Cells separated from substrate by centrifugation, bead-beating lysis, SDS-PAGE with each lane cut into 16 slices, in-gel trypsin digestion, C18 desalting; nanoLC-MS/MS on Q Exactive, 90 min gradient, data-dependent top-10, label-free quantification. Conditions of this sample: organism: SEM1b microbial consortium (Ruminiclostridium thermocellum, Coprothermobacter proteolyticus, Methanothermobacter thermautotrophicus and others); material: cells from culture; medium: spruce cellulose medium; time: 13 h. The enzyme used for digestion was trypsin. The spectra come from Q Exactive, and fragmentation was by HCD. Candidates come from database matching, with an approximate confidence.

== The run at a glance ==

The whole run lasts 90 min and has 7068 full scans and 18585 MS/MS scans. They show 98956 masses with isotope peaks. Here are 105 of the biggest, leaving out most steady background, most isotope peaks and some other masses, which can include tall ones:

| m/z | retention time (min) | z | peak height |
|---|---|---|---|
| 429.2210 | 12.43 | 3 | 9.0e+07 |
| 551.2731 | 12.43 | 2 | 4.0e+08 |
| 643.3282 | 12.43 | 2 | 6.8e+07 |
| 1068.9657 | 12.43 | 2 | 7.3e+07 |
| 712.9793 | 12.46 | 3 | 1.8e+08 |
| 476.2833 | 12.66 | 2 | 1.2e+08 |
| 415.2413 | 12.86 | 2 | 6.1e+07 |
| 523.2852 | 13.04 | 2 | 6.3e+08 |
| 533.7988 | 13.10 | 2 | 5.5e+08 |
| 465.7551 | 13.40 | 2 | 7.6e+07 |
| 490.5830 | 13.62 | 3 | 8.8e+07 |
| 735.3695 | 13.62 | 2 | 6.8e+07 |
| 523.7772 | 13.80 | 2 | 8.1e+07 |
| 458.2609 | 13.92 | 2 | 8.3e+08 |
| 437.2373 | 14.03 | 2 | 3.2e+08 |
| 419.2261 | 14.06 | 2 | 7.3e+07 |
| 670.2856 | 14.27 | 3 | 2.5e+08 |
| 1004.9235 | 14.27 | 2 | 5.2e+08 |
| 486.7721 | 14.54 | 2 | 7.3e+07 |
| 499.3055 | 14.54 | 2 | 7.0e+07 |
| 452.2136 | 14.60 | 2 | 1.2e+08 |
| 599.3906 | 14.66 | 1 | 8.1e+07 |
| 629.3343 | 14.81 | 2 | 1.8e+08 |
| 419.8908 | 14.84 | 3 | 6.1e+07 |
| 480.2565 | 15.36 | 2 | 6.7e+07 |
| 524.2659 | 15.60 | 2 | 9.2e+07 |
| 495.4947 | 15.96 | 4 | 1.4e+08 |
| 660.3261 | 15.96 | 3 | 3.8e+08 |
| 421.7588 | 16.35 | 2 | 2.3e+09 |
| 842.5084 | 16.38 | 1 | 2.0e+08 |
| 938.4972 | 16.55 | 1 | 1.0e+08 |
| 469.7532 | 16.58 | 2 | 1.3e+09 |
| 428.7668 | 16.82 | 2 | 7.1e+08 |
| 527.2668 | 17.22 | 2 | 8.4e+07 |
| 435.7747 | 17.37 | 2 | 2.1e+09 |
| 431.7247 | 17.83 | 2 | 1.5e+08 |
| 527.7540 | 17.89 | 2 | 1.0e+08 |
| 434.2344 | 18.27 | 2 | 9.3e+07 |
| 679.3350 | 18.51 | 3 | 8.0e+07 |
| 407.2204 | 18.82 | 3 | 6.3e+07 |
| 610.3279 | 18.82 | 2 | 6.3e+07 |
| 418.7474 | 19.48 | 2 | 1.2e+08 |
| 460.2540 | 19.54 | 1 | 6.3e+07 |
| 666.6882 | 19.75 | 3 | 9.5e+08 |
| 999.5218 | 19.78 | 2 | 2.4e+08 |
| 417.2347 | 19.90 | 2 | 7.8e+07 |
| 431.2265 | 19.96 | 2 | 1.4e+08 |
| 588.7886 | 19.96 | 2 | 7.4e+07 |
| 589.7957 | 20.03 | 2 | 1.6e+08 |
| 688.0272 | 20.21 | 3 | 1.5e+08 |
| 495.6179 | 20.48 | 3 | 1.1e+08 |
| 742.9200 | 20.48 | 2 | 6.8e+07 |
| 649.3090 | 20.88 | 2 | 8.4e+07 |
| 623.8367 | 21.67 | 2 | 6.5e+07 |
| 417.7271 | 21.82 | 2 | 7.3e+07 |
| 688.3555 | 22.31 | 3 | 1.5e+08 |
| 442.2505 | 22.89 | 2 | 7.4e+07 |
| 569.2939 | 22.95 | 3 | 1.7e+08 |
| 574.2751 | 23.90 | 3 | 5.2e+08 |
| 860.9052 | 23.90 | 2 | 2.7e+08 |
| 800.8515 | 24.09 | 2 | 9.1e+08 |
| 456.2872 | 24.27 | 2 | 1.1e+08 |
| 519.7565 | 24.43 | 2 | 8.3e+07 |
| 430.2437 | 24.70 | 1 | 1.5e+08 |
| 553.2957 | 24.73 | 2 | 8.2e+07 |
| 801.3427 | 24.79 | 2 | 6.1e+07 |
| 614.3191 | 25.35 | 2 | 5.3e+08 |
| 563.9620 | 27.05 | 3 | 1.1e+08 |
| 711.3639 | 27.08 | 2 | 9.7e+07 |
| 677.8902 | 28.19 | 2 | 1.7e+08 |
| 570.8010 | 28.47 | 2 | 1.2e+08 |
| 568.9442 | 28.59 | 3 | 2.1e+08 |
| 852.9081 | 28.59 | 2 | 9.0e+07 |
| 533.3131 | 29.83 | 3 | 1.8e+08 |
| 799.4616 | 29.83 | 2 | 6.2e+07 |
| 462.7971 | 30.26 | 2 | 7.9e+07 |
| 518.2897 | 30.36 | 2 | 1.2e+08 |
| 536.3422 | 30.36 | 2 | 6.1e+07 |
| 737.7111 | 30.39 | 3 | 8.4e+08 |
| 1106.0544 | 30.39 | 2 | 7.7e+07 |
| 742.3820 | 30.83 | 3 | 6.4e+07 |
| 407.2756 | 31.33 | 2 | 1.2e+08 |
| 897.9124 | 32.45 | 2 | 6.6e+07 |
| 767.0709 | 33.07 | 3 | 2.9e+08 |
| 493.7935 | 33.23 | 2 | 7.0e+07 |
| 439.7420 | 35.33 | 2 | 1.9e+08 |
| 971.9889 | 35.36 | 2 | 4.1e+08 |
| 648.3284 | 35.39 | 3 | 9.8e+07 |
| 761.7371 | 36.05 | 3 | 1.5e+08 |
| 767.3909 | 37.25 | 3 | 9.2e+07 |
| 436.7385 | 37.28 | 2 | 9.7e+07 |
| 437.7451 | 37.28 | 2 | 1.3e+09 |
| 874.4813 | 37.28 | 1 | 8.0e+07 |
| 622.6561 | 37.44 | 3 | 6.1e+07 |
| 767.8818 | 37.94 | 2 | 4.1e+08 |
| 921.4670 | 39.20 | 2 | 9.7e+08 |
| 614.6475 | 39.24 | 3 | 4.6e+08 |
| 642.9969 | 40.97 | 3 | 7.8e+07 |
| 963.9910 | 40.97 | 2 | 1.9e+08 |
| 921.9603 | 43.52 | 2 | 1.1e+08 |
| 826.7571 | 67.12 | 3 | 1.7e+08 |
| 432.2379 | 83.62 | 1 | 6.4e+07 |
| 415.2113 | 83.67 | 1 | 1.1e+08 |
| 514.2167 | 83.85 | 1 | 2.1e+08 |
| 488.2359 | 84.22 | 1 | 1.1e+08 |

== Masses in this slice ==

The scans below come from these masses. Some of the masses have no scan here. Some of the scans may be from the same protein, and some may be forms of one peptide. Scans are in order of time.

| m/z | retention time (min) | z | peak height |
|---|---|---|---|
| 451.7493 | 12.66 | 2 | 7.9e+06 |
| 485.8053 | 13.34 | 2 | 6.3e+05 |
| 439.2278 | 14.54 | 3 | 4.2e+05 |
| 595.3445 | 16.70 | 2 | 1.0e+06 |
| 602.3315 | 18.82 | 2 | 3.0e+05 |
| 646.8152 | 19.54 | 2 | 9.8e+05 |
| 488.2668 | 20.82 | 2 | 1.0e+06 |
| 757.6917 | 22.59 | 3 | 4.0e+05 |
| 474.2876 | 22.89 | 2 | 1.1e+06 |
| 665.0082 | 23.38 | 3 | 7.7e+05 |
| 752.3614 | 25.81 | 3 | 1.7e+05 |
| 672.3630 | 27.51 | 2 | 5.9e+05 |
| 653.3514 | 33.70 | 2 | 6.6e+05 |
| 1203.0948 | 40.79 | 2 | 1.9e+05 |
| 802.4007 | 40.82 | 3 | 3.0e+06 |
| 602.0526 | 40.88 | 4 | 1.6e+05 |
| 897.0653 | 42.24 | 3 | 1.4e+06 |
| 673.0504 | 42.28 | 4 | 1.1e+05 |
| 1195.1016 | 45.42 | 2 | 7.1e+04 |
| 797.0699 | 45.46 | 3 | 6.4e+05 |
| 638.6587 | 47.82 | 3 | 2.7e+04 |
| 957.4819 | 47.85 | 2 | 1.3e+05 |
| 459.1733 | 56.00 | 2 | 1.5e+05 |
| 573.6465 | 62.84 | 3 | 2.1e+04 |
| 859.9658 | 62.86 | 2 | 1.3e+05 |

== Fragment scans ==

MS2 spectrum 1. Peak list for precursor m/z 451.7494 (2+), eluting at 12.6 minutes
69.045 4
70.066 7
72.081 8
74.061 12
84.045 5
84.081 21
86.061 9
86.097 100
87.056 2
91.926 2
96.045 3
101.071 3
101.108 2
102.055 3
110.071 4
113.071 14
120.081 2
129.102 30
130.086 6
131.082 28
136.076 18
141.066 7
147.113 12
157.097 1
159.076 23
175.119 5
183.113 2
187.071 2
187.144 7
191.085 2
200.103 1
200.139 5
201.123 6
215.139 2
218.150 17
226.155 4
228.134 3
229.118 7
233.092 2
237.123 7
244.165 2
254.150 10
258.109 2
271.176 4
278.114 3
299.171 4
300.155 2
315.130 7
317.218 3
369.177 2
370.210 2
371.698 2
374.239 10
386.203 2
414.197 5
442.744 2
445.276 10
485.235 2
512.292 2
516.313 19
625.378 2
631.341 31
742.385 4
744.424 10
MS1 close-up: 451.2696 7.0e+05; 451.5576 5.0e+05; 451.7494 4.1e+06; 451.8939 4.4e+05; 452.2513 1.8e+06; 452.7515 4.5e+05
Peaks accounted for: 147.113: y1 +K, 218.150: y2 +A, 317.218: y3 +V, 374.239: y4 +G, 445.276: y5 +A, 516.313: y6 +A, 631.341: y7 +D, 744.424: y8 +L, 159.076: b2 +GT, 129.102: y1-H2O, 130.086: y1-NH3, 200.139: y2-H2O, 201.123: y2-NH3, 141.066: b2-H2O, 254.150: b3-H2O, 369.177: b4-H2O, 131.082: a2, 244.165: a3, 442.744: precursor-H2O++, 157.097: internal-GV, 187.071: internal-DA, 187.144: internal-TL-CO, 200.103: internal-AAG, 215.139: internal-TL, 228.134: internal-AGV, 229.118: internal-LD, 258.109: internal-DAA, 299.171: internal-AAGV, 300.155: internal-LDA, 315.130: internal-DAAG, 72.081: imm. V, 74.061: imm. T, 84.081: imm. K-NH3, 86.097: imm. L/I, 101.108: imm. K
Best hit: GTLDAAGVAK, firm, 99%
From: Small ribosomal subunit protein uS12 (rpsL, A3DIZ7, Acetivibrio thermocellus)

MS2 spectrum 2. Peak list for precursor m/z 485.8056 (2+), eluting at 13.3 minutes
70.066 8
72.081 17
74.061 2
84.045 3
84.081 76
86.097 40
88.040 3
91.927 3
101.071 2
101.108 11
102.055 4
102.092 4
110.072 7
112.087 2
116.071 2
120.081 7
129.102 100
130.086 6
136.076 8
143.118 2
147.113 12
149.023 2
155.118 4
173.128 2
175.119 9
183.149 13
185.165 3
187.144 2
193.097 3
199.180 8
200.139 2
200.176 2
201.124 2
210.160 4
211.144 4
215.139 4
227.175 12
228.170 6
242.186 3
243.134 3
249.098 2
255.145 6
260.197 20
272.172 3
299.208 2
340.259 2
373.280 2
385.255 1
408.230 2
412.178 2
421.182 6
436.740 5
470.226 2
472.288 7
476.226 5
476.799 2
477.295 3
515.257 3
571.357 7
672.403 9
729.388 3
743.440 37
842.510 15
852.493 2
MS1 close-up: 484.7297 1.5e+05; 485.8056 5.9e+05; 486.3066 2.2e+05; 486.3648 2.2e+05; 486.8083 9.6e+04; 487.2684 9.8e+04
Peaks accounted for: -
Best hit: no confident match

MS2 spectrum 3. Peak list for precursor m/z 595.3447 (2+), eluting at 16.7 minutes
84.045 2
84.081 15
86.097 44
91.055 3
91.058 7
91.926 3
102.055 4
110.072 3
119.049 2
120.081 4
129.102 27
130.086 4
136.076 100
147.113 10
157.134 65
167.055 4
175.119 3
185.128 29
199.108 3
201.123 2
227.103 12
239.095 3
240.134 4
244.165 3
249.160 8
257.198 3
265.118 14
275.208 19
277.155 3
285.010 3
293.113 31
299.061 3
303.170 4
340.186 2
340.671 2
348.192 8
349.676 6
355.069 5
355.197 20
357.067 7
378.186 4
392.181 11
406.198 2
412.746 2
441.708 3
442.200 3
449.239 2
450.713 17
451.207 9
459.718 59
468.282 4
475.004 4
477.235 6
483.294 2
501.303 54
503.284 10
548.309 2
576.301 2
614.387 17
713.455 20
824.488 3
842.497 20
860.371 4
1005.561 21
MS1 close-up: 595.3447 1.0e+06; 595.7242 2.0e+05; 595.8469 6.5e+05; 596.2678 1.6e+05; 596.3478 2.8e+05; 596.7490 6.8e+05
Peaks accounted for: 147.113: y1 +K, 275.208: y2 +K, 501.303: y4 +PE, 614.387: y5 +L, 713.455: y6 +V, 842.497: y7 +E, 1005.561: y8 +Y, 503.284: y8++, 185.128: b2 +AL, 348.192: b3 +Y, 477.235: b4 +E, 576.301: b5 +V, 129.102: y1-H2O, 130.086: y1-NH3, 257.198: y2-H2O, 483.294: y4-H2O, 824.488: y7-H2O, 412.746: y7-H2O++, 157.134: a2, 449.239: a4, 548.309: a5, 199.108: internal-PE-CO, 227.103: internal-PE, 249.160: internal-LY-CO, 265.118: internal-YE-CO, 277.155: internal-LY, 293.113: internal-YE, 340.186: internal-LPE, 355.197: internal-PEK, 392.181: internal-YEV, 406.198: internal-LYE, 468.282: internal-LPEK, 84.045: imm. E-H2O, 84.081: imm. K-NH3, 86.097: imm. L/I, 102.055: imm. E, 136.076: imm. Y
Best hit: ALYEVLPEKK, firm, 99%
From: 2-oxoglutarate synthase subunit KorC (korC, L7VNA9, Thermoclostridium stercorarium)

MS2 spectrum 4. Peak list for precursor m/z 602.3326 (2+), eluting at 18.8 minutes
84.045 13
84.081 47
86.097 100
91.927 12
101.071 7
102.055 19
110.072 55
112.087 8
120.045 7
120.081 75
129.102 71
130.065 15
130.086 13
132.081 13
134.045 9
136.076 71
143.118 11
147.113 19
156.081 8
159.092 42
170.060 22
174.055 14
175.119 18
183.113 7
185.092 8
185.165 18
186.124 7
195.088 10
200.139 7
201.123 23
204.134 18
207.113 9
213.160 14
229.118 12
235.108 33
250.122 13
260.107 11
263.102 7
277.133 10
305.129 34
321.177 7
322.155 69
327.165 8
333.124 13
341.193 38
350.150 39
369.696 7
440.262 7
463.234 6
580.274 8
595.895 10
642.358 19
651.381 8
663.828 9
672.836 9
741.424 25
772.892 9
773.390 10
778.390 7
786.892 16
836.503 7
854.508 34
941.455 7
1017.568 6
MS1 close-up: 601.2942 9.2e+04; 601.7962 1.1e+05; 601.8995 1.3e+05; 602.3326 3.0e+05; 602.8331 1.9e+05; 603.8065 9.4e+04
Peaks accounted for: 147.113: y1 +K, 204.134: y2 +G, 341.193: y3 +H, 440.262: y4 +V, 642.358: y6 +TT, 741.424: y7 +V, 854.508: y8 +I, 1017.568: y9 +Y, 350.150: b2 +WY, 463.234: b3 +I, 129.102: y1-H2O, 130.086: y1-NH3, 186.124: y2-H2O, 836.503: y8-H2O, 322.155: a2, 183.113: internal-VT-H2O, 185.165: internal-IV-CO, 195.088: internal-HG, 201.123: internal-VT, 213.160: internal-IV, 84.081: imm. K-NH3, 86.097: imm. L/I, 110.072: imm. H, 136.076: imm. Y, 159.092: imm. W
Best hit: WYIVTTVHGK, firm, 99%
From: Transcription termination/antitermination protein NusG (nusG, B5Y935, Coprothermobacter proteolyticus)

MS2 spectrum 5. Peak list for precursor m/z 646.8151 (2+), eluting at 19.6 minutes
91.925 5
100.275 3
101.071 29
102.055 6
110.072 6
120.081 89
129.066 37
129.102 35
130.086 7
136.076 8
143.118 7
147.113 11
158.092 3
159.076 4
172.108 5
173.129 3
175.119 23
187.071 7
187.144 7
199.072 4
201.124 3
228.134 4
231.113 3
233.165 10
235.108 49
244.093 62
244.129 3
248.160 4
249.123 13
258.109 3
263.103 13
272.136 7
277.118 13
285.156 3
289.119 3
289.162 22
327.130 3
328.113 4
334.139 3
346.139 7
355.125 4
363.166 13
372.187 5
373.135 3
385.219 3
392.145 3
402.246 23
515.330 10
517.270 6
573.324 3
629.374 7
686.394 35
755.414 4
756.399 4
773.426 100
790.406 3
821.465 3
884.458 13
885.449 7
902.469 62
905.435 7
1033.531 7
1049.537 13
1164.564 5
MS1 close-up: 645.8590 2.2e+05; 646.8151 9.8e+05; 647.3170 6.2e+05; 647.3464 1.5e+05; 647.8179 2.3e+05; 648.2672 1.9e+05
Peaks accounted for: 175.119: y1 +R, 289.162: y2 +N, 402.246: y3 +I, 515.330: y4 +I, 629.374: y5 +N, 686.394: y6 +G, 773.426: y7 +S, 902.469: y8 +E, 1049.537: y9 +F, 1164.564: y10 +D, 129.066: b2 +GA, 244.093: b3 +D, 158.092: y1-NH3, 272.136: y2-NH3, 385.219: y3-NH3, 755.414: y7-H2O, 756.399: y7-NH3, 884.458: y8-H2O, 885.449: y8-NH3, 101.071: a2, 159.076: internal-AD-CO, 187.071: internal-AD, 228.134: internal-NI, 235.108: internal-DF-CO, 249.123: internal-FE-CO, 263.103: internal-DF, 277.118: internal-FE, 285.156: internal-GNI, 334.139: internal-ADF, 372.187: internal-SGNI, 392.145: internal-DFE, 102.055: imm. E, 120.081: imm. F
Best hit: GADFESGNIINR, tentative, 50% or GADFESGNLINR, tentative, 50%
Mass alone cannot separate the I and L versions.
From: Energy-coupling factor transporter transmembrane protein EcfT (ecfT, F4LSW7, Tepidanaerobacter acetatoxydans)

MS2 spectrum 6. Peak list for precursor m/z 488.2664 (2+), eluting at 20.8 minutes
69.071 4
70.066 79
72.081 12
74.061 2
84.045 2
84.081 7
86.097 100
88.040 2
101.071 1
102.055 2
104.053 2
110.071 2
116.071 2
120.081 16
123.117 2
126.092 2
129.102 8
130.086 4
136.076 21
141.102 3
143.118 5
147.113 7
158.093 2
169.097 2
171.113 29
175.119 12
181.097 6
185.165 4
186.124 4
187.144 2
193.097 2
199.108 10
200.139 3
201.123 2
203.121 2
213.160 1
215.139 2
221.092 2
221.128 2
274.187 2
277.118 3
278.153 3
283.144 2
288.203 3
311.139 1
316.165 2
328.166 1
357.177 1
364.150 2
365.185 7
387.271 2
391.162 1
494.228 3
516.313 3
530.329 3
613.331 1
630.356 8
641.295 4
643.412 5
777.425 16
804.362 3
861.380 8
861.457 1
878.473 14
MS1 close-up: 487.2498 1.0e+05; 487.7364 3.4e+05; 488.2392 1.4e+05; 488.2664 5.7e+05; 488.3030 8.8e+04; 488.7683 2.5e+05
Peaks accounted for: 175.119: y1 +R, 274.187: y2 +V, 387.271: y3 +L, 516.313: y4 +Q[Deamidated], 630.356: y5 +N, 777.425: y6 +F, 878.473: y7 +T, 199.108: b2 +PT, 158.093: y1-NH3, 613.331: y5-NH3, 181.097: b2-H2O, 328.166: b3-H2O, 171.113: a2, 185.165: internal-LV-CO, 213.160: internal-LV, 357.177: internal-NQ[Deamidated]L, 391.162: internal-FNQ[Deamidated], 70.066: imm. P, 72.081: imm. V, 74.061: imm. T, 86.097: imm. L/I, 120.081: imm. F
Best hit: PTFNQ[Deamidated]LVR, firm, 98%
From: Small ribosomal subunit protein uS12 (rpsL, A3DIZ7, Acetivibrio thermocellus)

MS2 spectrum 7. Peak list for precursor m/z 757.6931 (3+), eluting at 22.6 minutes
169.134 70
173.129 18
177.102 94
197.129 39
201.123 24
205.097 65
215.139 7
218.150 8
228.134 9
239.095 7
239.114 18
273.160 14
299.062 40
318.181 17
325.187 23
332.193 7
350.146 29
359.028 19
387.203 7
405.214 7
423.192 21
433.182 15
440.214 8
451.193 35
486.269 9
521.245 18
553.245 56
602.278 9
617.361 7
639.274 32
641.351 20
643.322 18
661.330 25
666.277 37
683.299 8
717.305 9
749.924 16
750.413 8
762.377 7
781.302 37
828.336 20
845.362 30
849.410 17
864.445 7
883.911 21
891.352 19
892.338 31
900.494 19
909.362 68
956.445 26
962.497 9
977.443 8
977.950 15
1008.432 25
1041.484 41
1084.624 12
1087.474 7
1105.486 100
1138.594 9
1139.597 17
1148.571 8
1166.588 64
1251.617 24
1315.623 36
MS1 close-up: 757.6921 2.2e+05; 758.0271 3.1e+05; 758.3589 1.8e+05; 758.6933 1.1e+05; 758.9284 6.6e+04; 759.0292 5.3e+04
Peaks accounted for: 423.192: y3 +M[Oxidation]EK, 666.277: y5 +NE, 781.302: y6 +D, 909.362: y7 +Q, 1008.432: y8 +V, 1105.486: y9 +P, 553.245: y9++, 1315.623: y11 +PI, 977.443: y17++, 205.097: b2 +GF, 318.181: b3 +I, 405.214: b4 +S, 956.445: b9, 1166.588: b11 +PI, 602.278: y5-CH4SO, 717.305: y6-CH4SO, 845.362: y7-CH4SO, 891.352: y7-H2O, 892.338: y7-NH3, 1041.484: y9-CH4SO, 1087.474: y9-H2O, 521.245: y9-CH4SO++, 1251.617: y11-CH4SO, 387.203: b4-H2O, 1148.571: b11-H2O, 177.102: a2, 1138.594: a11, 169.134: internal-PV-CO, 173.129: internal-IS-CO, 197.129: internal-PV, 201.123: internal-IS, 228.134: internal-VQ, 239.114: internal-HT, 325.187: internal-PVQ, 350.146: internal-PDH, 440.214: internal-PVQD, 451.193: internal-TPDH, 661.330: internal-PDHTPI, 683.299: internal-PVQDNE, 977.950: y17++ isotope
Best hit: GFISTPDHTPIPVQDNEM[Oxidation]EK, firm, 99%
From: Transcription termination/antitermination protein NusG (nusG, B5Y935, Coprothermobacter proteolyticus)

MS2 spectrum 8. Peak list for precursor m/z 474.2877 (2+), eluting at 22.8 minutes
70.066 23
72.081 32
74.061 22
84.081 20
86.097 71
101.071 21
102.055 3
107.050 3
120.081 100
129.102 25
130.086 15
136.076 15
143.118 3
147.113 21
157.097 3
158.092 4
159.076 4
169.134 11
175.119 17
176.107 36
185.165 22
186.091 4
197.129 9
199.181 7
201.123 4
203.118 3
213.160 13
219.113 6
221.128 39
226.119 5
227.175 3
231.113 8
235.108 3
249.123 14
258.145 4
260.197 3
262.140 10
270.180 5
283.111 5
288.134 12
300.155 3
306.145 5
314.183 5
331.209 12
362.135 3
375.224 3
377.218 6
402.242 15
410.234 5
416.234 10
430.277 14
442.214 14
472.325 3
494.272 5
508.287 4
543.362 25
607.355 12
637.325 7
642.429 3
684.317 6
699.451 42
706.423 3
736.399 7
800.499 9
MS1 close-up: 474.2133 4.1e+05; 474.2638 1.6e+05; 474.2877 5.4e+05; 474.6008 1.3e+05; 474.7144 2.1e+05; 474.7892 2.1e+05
Peaks accounted for: 175.119: y1 +R, 331.209: y3 +GV, 430.277: y4 +V, 543.362: y5 +I, 642.429: y6 +V, 699.451: y7 +G, 800.499: y8 +T, 249.123: b2 +FT, 306.145: b3 +G, 158.092: y1-NH3, 314.183: y3-NH3, 231.113: b2-H2O, 288.134: b3-H2O, 221.128: a2, 129.102: internal-GV-CO, 157.097: internal-GV, 159.076: internal-TG, 185.165: internal-VI-CO, 213.160: internal-VI, 258.145: internal-TGV, 270.180: internal-GVI, 72.081: imm. V, 74.061: imm. T, 86.097: imm. L/I, 120.081: imm. F
Best hit: FTGVIVGVR, firm, 99%
From: Sulfate adenylyltransferase subunit 2 (Cthe_2536, A3DIF9, Acetivibrio thermocellus)

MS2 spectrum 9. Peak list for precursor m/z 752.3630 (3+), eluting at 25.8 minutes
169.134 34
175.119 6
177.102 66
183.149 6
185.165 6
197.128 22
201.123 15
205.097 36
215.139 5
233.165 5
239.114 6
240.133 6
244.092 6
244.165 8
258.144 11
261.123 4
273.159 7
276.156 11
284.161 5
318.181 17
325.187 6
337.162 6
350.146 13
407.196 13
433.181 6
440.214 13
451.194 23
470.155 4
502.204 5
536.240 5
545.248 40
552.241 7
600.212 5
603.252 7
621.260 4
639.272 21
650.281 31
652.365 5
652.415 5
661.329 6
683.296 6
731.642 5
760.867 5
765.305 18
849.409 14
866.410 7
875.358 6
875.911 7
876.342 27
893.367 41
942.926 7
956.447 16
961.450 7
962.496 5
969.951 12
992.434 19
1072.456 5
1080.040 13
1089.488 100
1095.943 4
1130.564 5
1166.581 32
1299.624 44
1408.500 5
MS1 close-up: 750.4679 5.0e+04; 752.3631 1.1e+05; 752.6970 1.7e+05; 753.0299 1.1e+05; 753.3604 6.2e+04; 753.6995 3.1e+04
Against scan 7, the neutral mass is about 15.99 Da lighter. The peaks in common include scan 7's b2, b3, b9 and b11. Moved by the same mass: that scan's y3 to 407.196, y5 to 650.281, y6 to 765.305, y7 to 893.367, y8 to 992.434.
Peaks accounted for: 276.156: y2 +EK, 407.196: y3 +M, 536.240: y4 +E, 650.281: y5 +N, 765.305: y6 +D, 893.367: y7 +Q, 992.434: y8 +V, 1089.488: y9 +P, 545.248: y9++, 1299.624: y11 +PI, 205.097: b2 +GF, 318.181: b3 +I, 956.447: b9, 1166.581: b11 +PI, 258.144: y2-H2O, 875.358: y7-H2O, 876.342: y7-NH3, 1072.456: y9-NH3, 866.410: y15-H2O++, 177.102: a2, 169.134: internal-PV-CO, 197.128: internal-PV, 201.123: internal-IS, 239.114: internal-HT, 244.092: internal-QD, 325.187: internal-PVQ, 350.146: internal-PDH, 440.214: internal-PVQD, 451.194: internal-TPDH, 661.329: internal-PDHTPI, 683.296: internal-PVQDNE
Best hit: GFISTPDHTPIPVQDNEMEK, firm, 99%
From: Transcription termination/antitermination protein NusG (nusG, B5Y935, Coprothermobacter proteolyticus)

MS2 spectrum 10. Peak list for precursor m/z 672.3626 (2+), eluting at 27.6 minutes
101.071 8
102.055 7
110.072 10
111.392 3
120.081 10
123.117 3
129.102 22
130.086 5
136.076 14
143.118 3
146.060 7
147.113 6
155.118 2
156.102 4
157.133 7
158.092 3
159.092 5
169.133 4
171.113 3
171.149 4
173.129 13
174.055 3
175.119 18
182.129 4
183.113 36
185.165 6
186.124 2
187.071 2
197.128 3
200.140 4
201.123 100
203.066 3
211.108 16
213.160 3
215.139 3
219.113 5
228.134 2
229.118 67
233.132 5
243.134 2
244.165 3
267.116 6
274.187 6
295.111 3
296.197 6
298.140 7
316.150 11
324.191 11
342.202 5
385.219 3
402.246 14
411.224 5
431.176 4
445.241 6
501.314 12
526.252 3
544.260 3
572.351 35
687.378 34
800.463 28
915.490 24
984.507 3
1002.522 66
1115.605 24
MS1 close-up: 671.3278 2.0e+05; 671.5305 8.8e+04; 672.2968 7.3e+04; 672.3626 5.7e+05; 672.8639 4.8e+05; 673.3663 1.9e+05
Peaks accounted for: 175.119: y1 +R, 274.187: y2 +V, 402.246: y3 +Q, 501.314: y4 +V, 572.351: y5 +A, 687.378: y6 +D, 800.463: y7 +L, 915.490: y8 +D, 1002.522: y9 +S, 1115.605: y10 +I, 229.118: b2 +EV, 342.202: b3 +I, 544.260: b5 +SD, 158.092: y1-NH3, 385.219: y3-NH3, 984.507: y9-H2O, 211.108: b2-H2O, 324.191: b3-H2O, 411.224: b4-H2O, 526.252: b5-H2O, 102.055: a1, 201.123: a2, 143.118: internal-AV-CO, 171.113: internal-AV, 185.165: internal-VI-CO, 187.071: internal-DA, 200.140: internal-VQ-CO, 203.066: internal-SD, 213.160: internal-VI, 228.134: internal-VQ, 298.140: internal-ISD-H2O, 316.150: internal-ISD, 431.176: internal-SDLD, 101.071: imm. Q
Best hit: EVISDLDAVQVR, firm, 99%
From: Transcription termination/antitermination protein NusG (nusG, B5Y935, Coprothermobacter proteolyticus)

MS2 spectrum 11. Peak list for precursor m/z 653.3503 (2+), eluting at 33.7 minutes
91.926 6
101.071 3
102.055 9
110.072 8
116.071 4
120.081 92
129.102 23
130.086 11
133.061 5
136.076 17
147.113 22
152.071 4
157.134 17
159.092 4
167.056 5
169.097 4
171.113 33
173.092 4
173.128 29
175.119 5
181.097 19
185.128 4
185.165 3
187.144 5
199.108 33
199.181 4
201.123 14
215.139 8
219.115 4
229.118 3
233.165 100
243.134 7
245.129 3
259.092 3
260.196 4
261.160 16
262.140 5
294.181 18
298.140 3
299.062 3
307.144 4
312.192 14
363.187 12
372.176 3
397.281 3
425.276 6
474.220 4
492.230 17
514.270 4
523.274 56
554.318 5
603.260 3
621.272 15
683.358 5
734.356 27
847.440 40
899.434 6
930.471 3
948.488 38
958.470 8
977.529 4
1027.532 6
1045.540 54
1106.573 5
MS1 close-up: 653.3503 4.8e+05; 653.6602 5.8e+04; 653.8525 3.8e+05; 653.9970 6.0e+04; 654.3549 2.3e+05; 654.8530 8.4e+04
Peaks accounted for: 147.113: y1 +K, 262.140: y2 +D, 363.187: y3 +T, 492.230: y4 +E, 621.272: y5 +E, 734.356: y6 +L, 847.440: y7 +L, 948.488: y8 +T, 1045.540: y9 +P, 523.274: y9++, 261.160: b2 +FI, 129.102: y1-H2O, 130.086: y1-NH3, 474.220: y4-H2O, 603.260: y5-H2O, 930.471: y8-H2O, 1027.532: y9-H2O, 514.270: y9-H2O++, 233.165: a2, 171.113: internal-PT-CO, 181.097: internal-PT-H2O, 187.144: internal-TL-CO, 199.108: internal-PT, 215.139: internal-TL, 243.134: internal-LE, 259.092: internal-EE, 294.181: internal-IPT-H2O, 312.192: internal-IPT, 372.176: internal-LEE, 425.276: internal-IPTL, 554.318: internal-PTLLE, 683.358: internal-PTLLEE, 102.055: imm. E, 120.081: imm. F
Best hit: FIPTLLEETDK, firm, 99%
From: Energy-coupling factor transporter transmembrane protein EcfT (ecfT, F4LSW7, Tepidanaerobacter acetatoxydans)

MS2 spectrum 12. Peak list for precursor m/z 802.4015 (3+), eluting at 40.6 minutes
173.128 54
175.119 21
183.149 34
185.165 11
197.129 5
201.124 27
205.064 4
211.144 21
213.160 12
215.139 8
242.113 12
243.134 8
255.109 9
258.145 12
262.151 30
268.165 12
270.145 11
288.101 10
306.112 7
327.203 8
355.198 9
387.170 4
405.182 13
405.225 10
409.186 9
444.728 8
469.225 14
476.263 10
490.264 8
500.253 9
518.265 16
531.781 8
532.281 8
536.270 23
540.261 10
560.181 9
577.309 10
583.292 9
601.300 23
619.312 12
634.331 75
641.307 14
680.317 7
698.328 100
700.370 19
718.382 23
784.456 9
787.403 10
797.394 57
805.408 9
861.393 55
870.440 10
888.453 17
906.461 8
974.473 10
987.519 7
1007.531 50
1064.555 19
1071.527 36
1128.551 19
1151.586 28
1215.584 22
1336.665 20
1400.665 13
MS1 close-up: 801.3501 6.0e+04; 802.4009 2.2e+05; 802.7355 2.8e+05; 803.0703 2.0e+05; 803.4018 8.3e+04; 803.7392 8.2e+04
Peaks accounted for: 175.119: y1 +R, 469.225: y3 +FM[Oxidation], 540.261: y4 +A, 641.307: y5 +T, 698.328: y6 +G, 861.393: y7 +Y, 974.473: y8 +L, 1071.527: y9 +P, 536.270: y9++, 1128.551: y10 +G, 1215.584: y11 +S, 1400.665: y14 +GGA, 201.124: b2 +TV, 258.145: b3 +G, 405.182: b4 +M[Oxidation], 619.312: b6 +TL, 718.382: b7 +V, 805.408: b8 +S, 906.461: b9 +T, 405.225: y3-CH4SO, 476.263: y4-CH4SO, 577.309: y5-CH4SO, 634.331: y6-CH4SO, 680.317: y6-H2O, 797.394: y7-CH4SO, 1007.531: y9-CH4SO, 1064.555: y10-CH4SO, 1151.586: y11-CH4SO, 1336.665: y14-CH4SO, 387.170: b4-H2O, 601.300: b6-H2O, 700.370: b7-H2O, 787.403: b8-H2O, 888.453: b9-H2O, 987.519: b10-H2O, 173.128: a2, 183.149: internal-PL-CO, 185.165: internal-LV-CO, 197.129: internal-TL-H2O, 205.064: internal-GM[Oxidation], 211.144: internal-PL, 213.160: internal-LV, 215.139: internal-TL, 242.113: internal-SGP, 268.165: internal-GPL, 288.101: internal-GM[Oxidation]T-H2O, 306.112: internal-GM[Oxidation]T, 355.198: internal-SGPL, 532.281: internal-PLYGT
Best hit: TVGM[Oxidation]TLVSTVGGASGPLYGTAFM[Oxidation]R, good, 90% or TVGM[Oxidation]LTVSTVGGASGPLYGTAFM[Oxidation]R, speculative, 5%
These differ by one swap of neighbours.
From: phosphoenolpyruvate--glycerone phosphotransferase (dhaL, F4LVR9, Tepidanaerobacter acetatoxydans)

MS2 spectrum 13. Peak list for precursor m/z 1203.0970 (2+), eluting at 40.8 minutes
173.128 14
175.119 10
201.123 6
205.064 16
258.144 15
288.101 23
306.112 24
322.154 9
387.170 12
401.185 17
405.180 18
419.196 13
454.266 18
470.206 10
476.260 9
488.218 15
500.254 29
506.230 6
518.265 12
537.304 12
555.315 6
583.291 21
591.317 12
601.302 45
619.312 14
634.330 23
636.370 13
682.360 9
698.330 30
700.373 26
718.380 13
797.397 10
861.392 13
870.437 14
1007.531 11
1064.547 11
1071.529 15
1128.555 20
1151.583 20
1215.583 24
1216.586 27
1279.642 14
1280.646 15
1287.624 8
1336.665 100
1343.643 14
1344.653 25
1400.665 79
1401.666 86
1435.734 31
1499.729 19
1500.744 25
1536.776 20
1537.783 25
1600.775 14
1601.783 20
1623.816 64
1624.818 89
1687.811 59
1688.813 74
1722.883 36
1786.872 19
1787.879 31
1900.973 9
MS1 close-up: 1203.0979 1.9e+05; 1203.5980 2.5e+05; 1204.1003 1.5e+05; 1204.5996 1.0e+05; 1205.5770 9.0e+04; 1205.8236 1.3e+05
Same neutral mass as scan 12, at another charge and at about the same time. The peaks in common include scan 12's b7, y1, y6, y7, y9, y10, y11 and y14.
Peaks accounted for: 175.119: y1 +R, 322.154: y2 +M[Oxidation], 698.330: y6, 861.392: y7 +Y, 1071.529: y9 +PL, 1128.555: y10 +G, 1215.583: y11 +S, 1343.643: y13 +GA, 1400.665: y14 +G, 1499.729: y15 +V, 1600.775: y16 +T, 1687.811: y17 +S, 1786.872: y18 +V, 201.123: b2 +TV, 258.144: b3 +G, 405.180: b4 +M[Oxidation], 506.230: b5 +T, 619.312: b6 +L, 718.380: b7 +V, 476.260: y4-CH4SO, 634.330: y6-CH4SO, 797.397: y7-CH4SO, 1007.531: y9-CH4SO, 1064.547: y10-CH4SO, 1151.583: y11-CH4SO, 1279.642: y13-CH4SO, 1336.665: y14-CH4SO, 1435.734: y15-CH4SO, 1536.776: y16-CH4SO, 1623.816: y17-CH4SO, 1722.883: y18-CH4SO, 387.170: b4-H2O, 488.218: b5-H2O, 555.315: b6-CH4SO, 601.302: b6-H2O, 700.373: b7-H2O, 173.128: a2, 591.317: a6, 288.101: internal-GM[Oxidation]T-H2O, 306.112: internal-GM[Oxidation]T, 419.196: internal-GM[Oxidation]TL, 1216.586: y11 isotope, 1280.646: y13-CH4SO isotope, 1401.666: y14 isotope, 1500.744: y15 isotope, 1537.783: y16-CH4SO isotope, 1601.783: y16 isotope, 1624.818: y17-CH4SO isotope, 1688.813: y17 isotope, 1787.879: y18 isotope
Best hit: TVGM[Oxidation]TLVSTVGGASGPLYGTAFM[Oxidation]R, firm, 99%
From: phosphoenolpyruvate--glycerone phosphotransferase (dhaL, F4LVR9, Tepidanaerobacter acetatoxydans)

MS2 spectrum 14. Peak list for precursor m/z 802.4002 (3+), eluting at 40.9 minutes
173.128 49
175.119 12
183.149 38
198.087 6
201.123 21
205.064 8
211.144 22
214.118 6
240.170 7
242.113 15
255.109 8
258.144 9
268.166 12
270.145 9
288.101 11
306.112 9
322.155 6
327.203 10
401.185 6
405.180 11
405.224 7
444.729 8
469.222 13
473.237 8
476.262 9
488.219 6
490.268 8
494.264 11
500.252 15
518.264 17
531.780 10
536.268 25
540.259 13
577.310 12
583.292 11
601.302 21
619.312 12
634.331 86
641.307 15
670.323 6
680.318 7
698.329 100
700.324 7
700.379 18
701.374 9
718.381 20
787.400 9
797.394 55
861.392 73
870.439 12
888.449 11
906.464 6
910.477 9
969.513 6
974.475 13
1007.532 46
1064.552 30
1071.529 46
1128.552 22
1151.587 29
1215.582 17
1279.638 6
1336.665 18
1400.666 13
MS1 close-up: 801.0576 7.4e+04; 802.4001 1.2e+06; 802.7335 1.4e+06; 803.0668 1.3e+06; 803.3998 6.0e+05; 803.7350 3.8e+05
The same neutral mass as scan 13, at another charge and at about the same time. The peaks in common include that scan's y1, y2, y6, y7, y9, y10, y11 and y14.
Peaks accounted for: 175.119: y1 +R, 322.155: y2 +M[Oxidation], 469.222: y3 +F, 540.259: y4 +A, 641.307: y5 +T, 698.329: y6 +G, 861.392: y7 +Y, 974.475: y8 +L, 1071.529: y9 +P, 536.268: y9++, 1128.552: y10 +G, 1215.582: y11 +S, 1400.666: y14 +GGA, 201.123: b2 +TV, 258.144: b3 +G, 405.180: b4 +M[Oxidation], 619.312: b6 +TL, 718.381: b7 +V, 906.464: b9 +ST, 405.224: y3-CH4SO, 476.262: y4-CH4SO, 577.310: y5-CH4SO, 634.331: y6-CH4SO, 680.318: y6-H2O, 797.394: y7-CH4SO, 910.477: y8-CH4SO, 1007.532: y9-CH4SO, 1064.552: y10-CH4SO, 1151.587: y11-CH4SO, 1279.638: y13-CH4SO, 1336.665: y14-CH4SO, 488.219: b5-H2O, 601.302: b6-H2O, 787.400: b8-H2O, 888.449: b9-H2O, 173.128: a2, 183.149: internal-PL-CO, 205.064: internal-GM[Oxidation], 211.144: internal-PL, 214.118: internal-VGG, 242.113: internal-SGP, 268.166: internal-GPL, 288.101: internal-GM[Oxidation]T-H2O, 306.112: internal-GM[Oxidation]T
Best hit: TVGM[Oxidation]TLVSTVGGASGPLYGTAFM[Oxidation]R, firm, 99%
From: phosphoenolpyruvate--glycerone phosphotransferase (dhaL, F4LVR9, Tepidanaerobacter acetatoxydans)

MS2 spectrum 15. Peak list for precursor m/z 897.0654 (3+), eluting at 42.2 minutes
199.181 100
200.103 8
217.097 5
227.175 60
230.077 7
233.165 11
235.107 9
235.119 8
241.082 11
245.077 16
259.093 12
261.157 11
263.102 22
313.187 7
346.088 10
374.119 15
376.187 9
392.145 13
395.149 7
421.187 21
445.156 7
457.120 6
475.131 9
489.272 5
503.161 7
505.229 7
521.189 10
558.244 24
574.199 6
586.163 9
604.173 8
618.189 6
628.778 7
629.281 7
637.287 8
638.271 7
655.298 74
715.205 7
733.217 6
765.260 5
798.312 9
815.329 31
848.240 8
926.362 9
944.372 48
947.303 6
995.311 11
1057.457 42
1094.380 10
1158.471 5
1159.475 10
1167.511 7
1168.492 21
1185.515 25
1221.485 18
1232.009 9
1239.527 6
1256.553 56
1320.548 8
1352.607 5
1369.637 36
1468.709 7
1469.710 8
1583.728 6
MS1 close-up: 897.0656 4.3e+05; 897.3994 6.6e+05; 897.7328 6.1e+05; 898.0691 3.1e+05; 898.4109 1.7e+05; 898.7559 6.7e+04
Peaks accounted for: 261.157: y2 +NK, 421.187: y3 +C[Carbamidomethyl], 558.244: y4 +H, 655.298: y5 +P, 815.329: y6 +C[Carbamidomethyl], 944.372: y7 +E, 1057.457: y8 +I, 1185.515: y9 +Q, 1256.553: y10 +A, 628.778: y10++, 1369.637: y11 +L, 1468.709: y12 +V, 1583.728: y13 +D, 1158.471: y19++, 1232.009: y20++ +F, 227.175: b2 +IL, 489.272: b4 +FD, 1221.485: b10, 1320.548: b11 +V, 638.271: y5-NH3, 926.362: y7-H2O, 1167.511: y9-H2O, 1168.492: y9-NH3, 1239.527: y10-NH3, 1352.607: y11-NH3, 199.181: a2, 200.103: internal-AQ, 235.107: internal-FD-CO, 235.119: internal-PH, 241.082: internal-EE-H2O, 245.077: internal-DE, 259.093: internal-EE, 263.102: internal-FD, 313.187: internal-LAQ, 346.088: internal-DDD, 374.119: internal-DEE, 376.187: internal-LFD, 392.145: internal-FDE, 395.149: internal-C[Carbamidomethyl]PH, 445.156: internal-DDDV, 475.131: internal-EDDD, 503.161: internal-DEEE, 505.229: internal-LFDE, 521.189: internal-FDEE, 629.281: y10++ isotope, 1469.710: y12 isotope
Best hit: ILFDEEEDDDVLAQIEC[Carbamidomethyl]PHC[Carbamidomethyl]NK, firm, 99%
From: AraC family transcriptional regulator (Cthe_0846, A3DDQ2, Acetivibrio thermocellus)

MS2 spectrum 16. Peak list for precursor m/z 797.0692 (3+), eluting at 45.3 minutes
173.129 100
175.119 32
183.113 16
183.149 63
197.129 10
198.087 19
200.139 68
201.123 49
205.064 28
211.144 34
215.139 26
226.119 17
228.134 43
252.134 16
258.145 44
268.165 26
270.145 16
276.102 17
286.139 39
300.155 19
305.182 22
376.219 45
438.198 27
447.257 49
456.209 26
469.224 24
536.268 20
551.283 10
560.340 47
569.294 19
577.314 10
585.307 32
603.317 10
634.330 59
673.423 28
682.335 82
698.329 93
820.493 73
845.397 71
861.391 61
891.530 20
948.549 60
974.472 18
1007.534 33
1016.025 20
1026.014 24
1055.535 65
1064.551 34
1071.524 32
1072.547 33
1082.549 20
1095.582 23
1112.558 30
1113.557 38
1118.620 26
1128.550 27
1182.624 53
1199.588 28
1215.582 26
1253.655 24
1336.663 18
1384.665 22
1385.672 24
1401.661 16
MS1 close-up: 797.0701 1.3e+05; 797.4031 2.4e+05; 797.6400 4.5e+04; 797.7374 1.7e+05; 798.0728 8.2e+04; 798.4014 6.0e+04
Against scan 14, this peptide measures about 15.99 Da lighter. The peaks in common include scan 14's y3, y6, y7, y8, y9, y9++, y10 and y11. Shifted by that mass: scan 14's b6 to 603.317.
Peaks accounted for: 175.119: y1 +R, 469.224: y3 +FM[Oxidation], 698.329: y6 +GTA, 861.391: y7 +Y, 974.472: y8 +L, 1071.524: y9 +P, 536.268: y9++, 1128.550: y10 +G, 1215.582: y11 +S, 201.123: b2 +TV, 258.145: b3 +G, 603.317: b6 +MTL, 634.330: y6-CH4SO, 1007.534: y9-CH4SO, 1064.551: y10-CH4SO, 1336.663: y14-CH4SO, 183.113: b2-H2O, 585.307: b6-H2O, 173.129: a2, 268.165: internal-GPL
Best hit: TVGMTLVSTVGGASGPLYGTAFM[Oxidation]R, good, 90%
From: phosphoenolpyruvate--glycerone phosphotransferase (dhaL, F4LVR9, Tepidanaerobacter acetatoxydans)

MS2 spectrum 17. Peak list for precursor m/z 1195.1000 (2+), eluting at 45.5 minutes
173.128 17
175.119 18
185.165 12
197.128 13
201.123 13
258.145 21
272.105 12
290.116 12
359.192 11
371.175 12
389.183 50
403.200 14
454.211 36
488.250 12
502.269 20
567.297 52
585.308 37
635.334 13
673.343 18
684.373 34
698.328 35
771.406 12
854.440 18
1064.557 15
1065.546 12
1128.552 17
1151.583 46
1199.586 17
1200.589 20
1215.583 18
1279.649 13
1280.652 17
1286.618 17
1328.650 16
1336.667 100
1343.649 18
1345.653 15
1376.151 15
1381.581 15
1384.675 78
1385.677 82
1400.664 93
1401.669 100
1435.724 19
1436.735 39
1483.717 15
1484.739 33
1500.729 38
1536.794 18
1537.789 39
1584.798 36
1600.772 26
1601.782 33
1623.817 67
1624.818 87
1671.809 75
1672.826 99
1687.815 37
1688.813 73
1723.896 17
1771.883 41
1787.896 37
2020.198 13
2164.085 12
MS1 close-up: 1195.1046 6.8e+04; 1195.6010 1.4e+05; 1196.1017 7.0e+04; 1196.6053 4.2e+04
Same neutral mass as scan 16, in a different charge state and at about the same time. Shared peaks include that scan's b2, b3, y1, y6, y10 and y11.
Peaks accounted for: 175.119: y1 +R, 698.328: y6, 1128.552: y10, 1215.583: y11 +S, 1286.618: y12 +A, 1343.649: y13 +G, 1400.664: y14 +G, 1600.772: y16 +TV, 1687.815: y17 +S, 201.123: b2 +TV, 258.145: b3 +G, 389.183: b4 +M, 1064.557: y10-CH4SO, 1151.583: y11-CH4SO, 1279.649: y13-CH4SO, 1336.667: y14-CH4SO, 1435.724: y15-CH4SO, 1623.817: y17-CH4SO, 371.175: b4-H2O, 585.308: b6-H2O, 684.373: b7-H2O, 771.406: b8-H2O, 173.128: a2, 272.105: internal-GMT-H2O, 290.116: internal-GMT, 403.200: internal-GMTL, 1280.652: y13-CH4SO isotope, 1401.669: y14 isotope, 1601.782: y16 isotope, 1624.818: y17-CH4SO isotope, 1688.813: y17 isotope
Best hit: TVGMTLVSTVGGASGPLYGTAFM[Oxidation]R, good, 95%
From: phosphoenolpyruvate--glycerone phosphotransferase (dhaL, F4LVR9, Tepidanaerobacter acetatoxydans)

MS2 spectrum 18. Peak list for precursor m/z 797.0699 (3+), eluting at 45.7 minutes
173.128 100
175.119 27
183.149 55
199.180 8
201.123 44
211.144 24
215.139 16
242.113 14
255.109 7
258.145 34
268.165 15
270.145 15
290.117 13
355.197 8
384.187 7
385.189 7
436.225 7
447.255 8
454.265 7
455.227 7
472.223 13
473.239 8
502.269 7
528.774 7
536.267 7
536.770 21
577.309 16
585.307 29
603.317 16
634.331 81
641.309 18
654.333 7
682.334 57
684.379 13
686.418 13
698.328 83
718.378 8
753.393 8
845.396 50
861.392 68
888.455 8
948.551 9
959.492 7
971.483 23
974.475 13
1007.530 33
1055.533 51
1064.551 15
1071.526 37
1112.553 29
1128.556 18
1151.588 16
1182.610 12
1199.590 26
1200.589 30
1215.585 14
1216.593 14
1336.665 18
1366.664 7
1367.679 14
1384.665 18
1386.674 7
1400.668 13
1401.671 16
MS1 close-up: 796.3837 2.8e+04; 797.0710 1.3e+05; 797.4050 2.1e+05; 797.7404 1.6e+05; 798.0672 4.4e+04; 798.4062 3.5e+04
Same precursor as scan 16 and at about the same time. Recurring here: scan 16's y1, y6, y7, y8, y9, y9++, y10 and y11.
Peaks accounted for: 175.119: y1 +R, 641.309: y5, 698.328: y6 +G, 861.392: y7 +Y, 974.475: y8 +L, 1071.526: y9 +P, 536.267: y9++, 1128.556: y10 +G, 1215.585: y11 +S, 1400.668: y14 +GGA, 201.123: b2 +TV, 258.145: b3 +G, 603.317: b6 +MTL, 577.309: y5-CH4SO, 634.331: y6-CH4SO, 1007.530: y9-CH4SO, 1064.551: y10-CH4SO, 1151.588: y11-CH4SO, 1336.665: y14-CH4SO, 472.223: b5-H2O, 585.307: b6-H2O, 684.379: b7-H2O, 173.128: a2, 242.113: internal-SGP, 268.165: internal-GPL, 290.117: internal-GMT, 355.197: internal-SGPL, 1216.593: y11 isotope, 1401.671: y14 isotope
Best hit: TVGMTLVSTVGGASGPLYGTAFM[Oxidation]R, firm, 99%
From: phosphoenolpyruvate--glycerone phosphotransferase (dhaL, F4LVR9, Tepidanaerobacter acetatoxydans)

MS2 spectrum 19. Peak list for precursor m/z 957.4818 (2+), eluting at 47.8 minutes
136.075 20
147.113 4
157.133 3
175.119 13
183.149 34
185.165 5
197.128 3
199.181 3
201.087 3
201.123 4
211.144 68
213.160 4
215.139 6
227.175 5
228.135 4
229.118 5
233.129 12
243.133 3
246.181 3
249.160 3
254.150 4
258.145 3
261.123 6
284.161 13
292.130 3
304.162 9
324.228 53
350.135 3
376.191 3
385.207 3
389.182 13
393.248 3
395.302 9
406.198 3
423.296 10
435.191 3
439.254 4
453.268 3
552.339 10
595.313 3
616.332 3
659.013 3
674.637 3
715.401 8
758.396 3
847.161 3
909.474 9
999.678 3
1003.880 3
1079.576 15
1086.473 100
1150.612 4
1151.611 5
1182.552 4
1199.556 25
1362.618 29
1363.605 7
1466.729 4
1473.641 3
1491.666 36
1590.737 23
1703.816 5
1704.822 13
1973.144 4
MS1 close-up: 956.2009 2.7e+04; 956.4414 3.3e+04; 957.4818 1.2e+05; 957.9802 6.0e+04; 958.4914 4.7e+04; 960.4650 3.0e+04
Peaks accounted for: 175.119: y1 +R, 304.162: y2 +E, 1086.473: y8, 1199.556: y9 +L, 1362.618: y10 +Y, 1491.666: y11 +E, 1590.737: y12 +V, 1703.816: y13 +L, 211.144: b2 +PL, 324.228: b3 +L, 423.296: b4 +V, 552.339: b5 +E, 715.401: b6 +Y, 1473.641: y11-H2O, 183.149: a2, 395.302: a4, 185.165: internal-LV-CO, 199.181: internal-LL-CO, 201.123: internal-VE-CO, 213.160: internal-LV, 227.175: internal-LL, 229.118: internal-VE, 233.129: internal-PY-CO, 261.123: internal-PY, 406.198: internal-EYL, 136.075: imm. Y
Best hit: PLLVEYLPYYTEEER, firm, 99%
From: Undecaprenyl-phosphate galactose phosphotransferase (Cthe_2344, A3DHW7, Acetivibrio thermocellus)

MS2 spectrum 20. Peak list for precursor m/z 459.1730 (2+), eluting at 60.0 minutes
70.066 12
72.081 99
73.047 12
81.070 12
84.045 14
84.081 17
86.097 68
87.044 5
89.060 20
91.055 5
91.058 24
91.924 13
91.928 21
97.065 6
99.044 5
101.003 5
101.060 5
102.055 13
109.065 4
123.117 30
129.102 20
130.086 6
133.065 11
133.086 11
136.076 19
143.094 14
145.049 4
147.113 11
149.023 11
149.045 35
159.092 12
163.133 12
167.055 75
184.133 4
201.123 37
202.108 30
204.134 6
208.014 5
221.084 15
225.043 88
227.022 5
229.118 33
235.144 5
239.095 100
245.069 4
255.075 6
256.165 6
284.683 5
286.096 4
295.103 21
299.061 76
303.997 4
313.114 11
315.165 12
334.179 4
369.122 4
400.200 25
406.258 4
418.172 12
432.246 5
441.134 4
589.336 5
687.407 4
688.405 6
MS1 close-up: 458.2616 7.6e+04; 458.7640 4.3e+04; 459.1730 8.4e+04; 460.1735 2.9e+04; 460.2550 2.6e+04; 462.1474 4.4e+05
Peaks accounted for: -
Best hit: no reliable match

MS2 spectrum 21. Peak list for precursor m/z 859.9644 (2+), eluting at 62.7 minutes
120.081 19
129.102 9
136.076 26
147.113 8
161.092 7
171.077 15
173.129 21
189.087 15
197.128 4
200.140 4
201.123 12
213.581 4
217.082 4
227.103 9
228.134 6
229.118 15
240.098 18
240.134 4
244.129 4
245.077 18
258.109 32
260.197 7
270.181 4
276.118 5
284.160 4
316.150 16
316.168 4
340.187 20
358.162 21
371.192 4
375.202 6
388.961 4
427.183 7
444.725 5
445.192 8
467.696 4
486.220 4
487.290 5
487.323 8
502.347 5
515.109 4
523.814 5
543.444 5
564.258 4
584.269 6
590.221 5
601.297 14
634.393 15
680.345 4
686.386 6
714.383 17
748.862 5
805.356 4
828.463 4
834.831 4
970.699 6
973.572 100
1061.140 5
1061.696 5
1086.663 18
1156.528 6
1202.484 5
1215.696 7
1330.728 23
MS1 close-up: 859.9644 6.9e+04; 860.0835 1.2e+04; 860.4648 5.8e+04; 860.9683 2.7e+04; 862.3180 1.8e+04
Peaks accounted for: 147.113: y1 +K, 260.197: y2 +L, 487.323: y4 +NI, 634.393: y5 +F, 973.572: y8 +PEL, 487.290: y8++, 1086.663: y9 +L, 1215.696: y10 +E, 1330.728: y11 +D, 189.087: b2 +ST, 276.118: b3 +S, 129.102: y1-H2O, 171.077: b2-H2O, 258.109: b3-H2O, 371.192: b4-H2O, 486.220: b5-H2O, 161.092: a2, 173.129: internal-SL-CO, 200.140: internal-NI-CO, 201.123: internal-SL, 217.082: internal-DE-CO, 227.103: internal-PE, 228.134: internal-NI, 229.118: internal-LD, 245.077: internal-DE, 316.150: internal-SLD, 340.187: internal-ELP, 358.162: internal-LDE, 375.202: internal-LFN, 445.192: internal-SLDE, 601.297: internal-PELFN, 714.383: internal-PELFNI, 120.081: imm. F
Best hit: STSLDELPELFNILK, firm, 99%
From: Undecaprenyl-phosphate galactose phosphotransferase (Cthe_2344, A3DHW7, Acetivibrio thermocellus)

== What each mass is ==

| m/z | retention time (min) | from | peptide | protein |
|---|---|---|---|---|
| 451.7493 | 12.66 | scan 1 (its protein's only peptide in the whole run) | GTLDAAGVAK | rpsL (rests on one peptide) |
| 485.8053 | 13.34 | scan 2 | unknown | - |
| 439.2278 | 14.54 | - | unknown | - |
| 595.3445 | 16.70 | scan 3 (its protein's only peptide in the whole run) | ALYEVLPEKK | korC (rests on one peptide) |
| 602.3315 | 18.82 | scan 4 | WYIVTTVHGK | nusG |
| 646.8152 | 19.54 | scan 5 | GADFESGNIINR (I or L uncertain) | ecfT |
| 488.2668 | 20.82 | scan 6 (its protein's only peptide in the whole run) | PTFNQ[Deamidated]LVR | rpsL (rests on one peptide) |
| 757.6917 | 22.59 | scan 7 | GFISTPDHTPIPVQDNEM[Oxidation]EK | nusG |
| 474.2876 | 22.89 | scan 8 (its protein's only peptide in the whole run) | FTGVIVGVR | Sulfate adenylyltransferase subunit 2 (A3DIF9) (rests on one peptide) |
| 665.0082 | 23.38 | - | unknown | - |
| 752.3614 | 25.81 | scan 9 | GFISTPDHTPIPVQDNEMEK | nusG |
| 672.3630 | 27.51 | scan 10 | EVISDLDAVQVR | nusG |
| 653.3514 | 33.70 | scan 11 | FIPTLLEETDK | ecfT |
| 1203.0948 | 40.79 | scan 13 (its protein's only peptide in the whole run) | TVGM[Oxidation]TLVSTVGGASGPLYGTAFM[Oxidation]R | dhaL (rests on one peptide) |
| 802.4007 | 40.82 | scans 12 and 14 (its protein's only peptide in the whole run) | TVGM[Oxidation]TLVSTVGGASGPLYGTAFM[Oxidation]R | dhaL (rests on one peptide) |
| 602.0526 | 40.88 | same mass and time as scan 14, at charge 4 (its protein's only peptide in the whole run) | TVGM[Oxidation]TLVSTVGGASGPLYGTAFM[Oxidation]R | dhaL (rests on one peptide) |
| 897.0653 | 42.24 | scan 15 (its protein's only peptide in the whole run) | ILFDEEEDDDVLAQIEC[Carbamidomethyl]PHC[Carbamidomethyl]NK | AraC family transcriptional regulator (A3DDQ2) (rests on one peptide) |
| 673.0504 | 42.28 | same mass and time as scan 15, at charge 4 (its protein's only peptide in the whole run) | ILFDEEEDDDVLAQIEC[Carbamidomethyl]PHC[Carbamidomethyl]NK | AraC family transcriptional regulator (A3DDQ2) (rests on one peptide) |
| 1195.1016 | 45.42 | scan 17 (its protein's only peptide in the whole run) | TVGMTLVSTVGGASGPLYGTAFM[Oxidation]R | dhaL (rests on one peptide) |
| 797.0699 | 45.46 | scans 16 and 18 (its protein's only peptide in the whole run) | TVGMTLVSTVGGASGPLYGTAFM[Oxidation]R | dhaL (rests on one peptide) |
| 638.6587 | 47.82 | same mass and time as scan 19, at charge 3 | PLLVEYLPYYTEEER | Undecaprenyl-phosphate galactose phosphotransferase (A3DHW7) |
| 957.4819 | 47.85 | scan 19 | PLLVEYLPYYTEEER | Undecaprenyl-phosphate galactose phosphotransferase (A3DHW7) |
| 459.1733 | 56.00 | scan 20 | unknown | - |
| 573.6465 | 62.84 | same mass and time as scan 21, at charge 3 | STSLDELPELFNILK | Undecaprenyl-phosphate galactose phosphotransferase (A3DHW7) |
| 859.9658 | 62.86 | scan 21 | STSLDELPELFNILK | Undecaprenyl-phosphate galactose phosphotransferase (A3DHW7) |

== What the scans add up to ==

- Scans 1 and 6: 2 peptides of Small ribosomal subunit protein uS12 (rpsL, A3DIZ7, Acetivibrio thermocellus). These scans cover residues 2-9 and 113-122 of its 142 residues.
- Scans 4, 7, 9 and 10: 3 peptides of Transcription termination/antitermination protein NusG (nusG, B5Y935, Coprothermobacter proteolyticus). These scans cover residues 4-13, 94-113 and 168-179 of its 182 residues.
- Scans 5 and 11: 2 peptides of Energy-coupling factor transporter transmembrane protein EcfT (ecfT, F4LSW7, Tepidanaerobacter acetatoxydans). These scans cover residues 165-175 and 184-195 of its 264 residues.
- Scans 19 and 21: 2 peptides of Undecaprenyl-phosphate galactose phosphotransferase (Cthe_2344, A3DHW7, Acetivibrio thermocellus). These scans cover residues 109-123 and 133-147 of its 232 residues.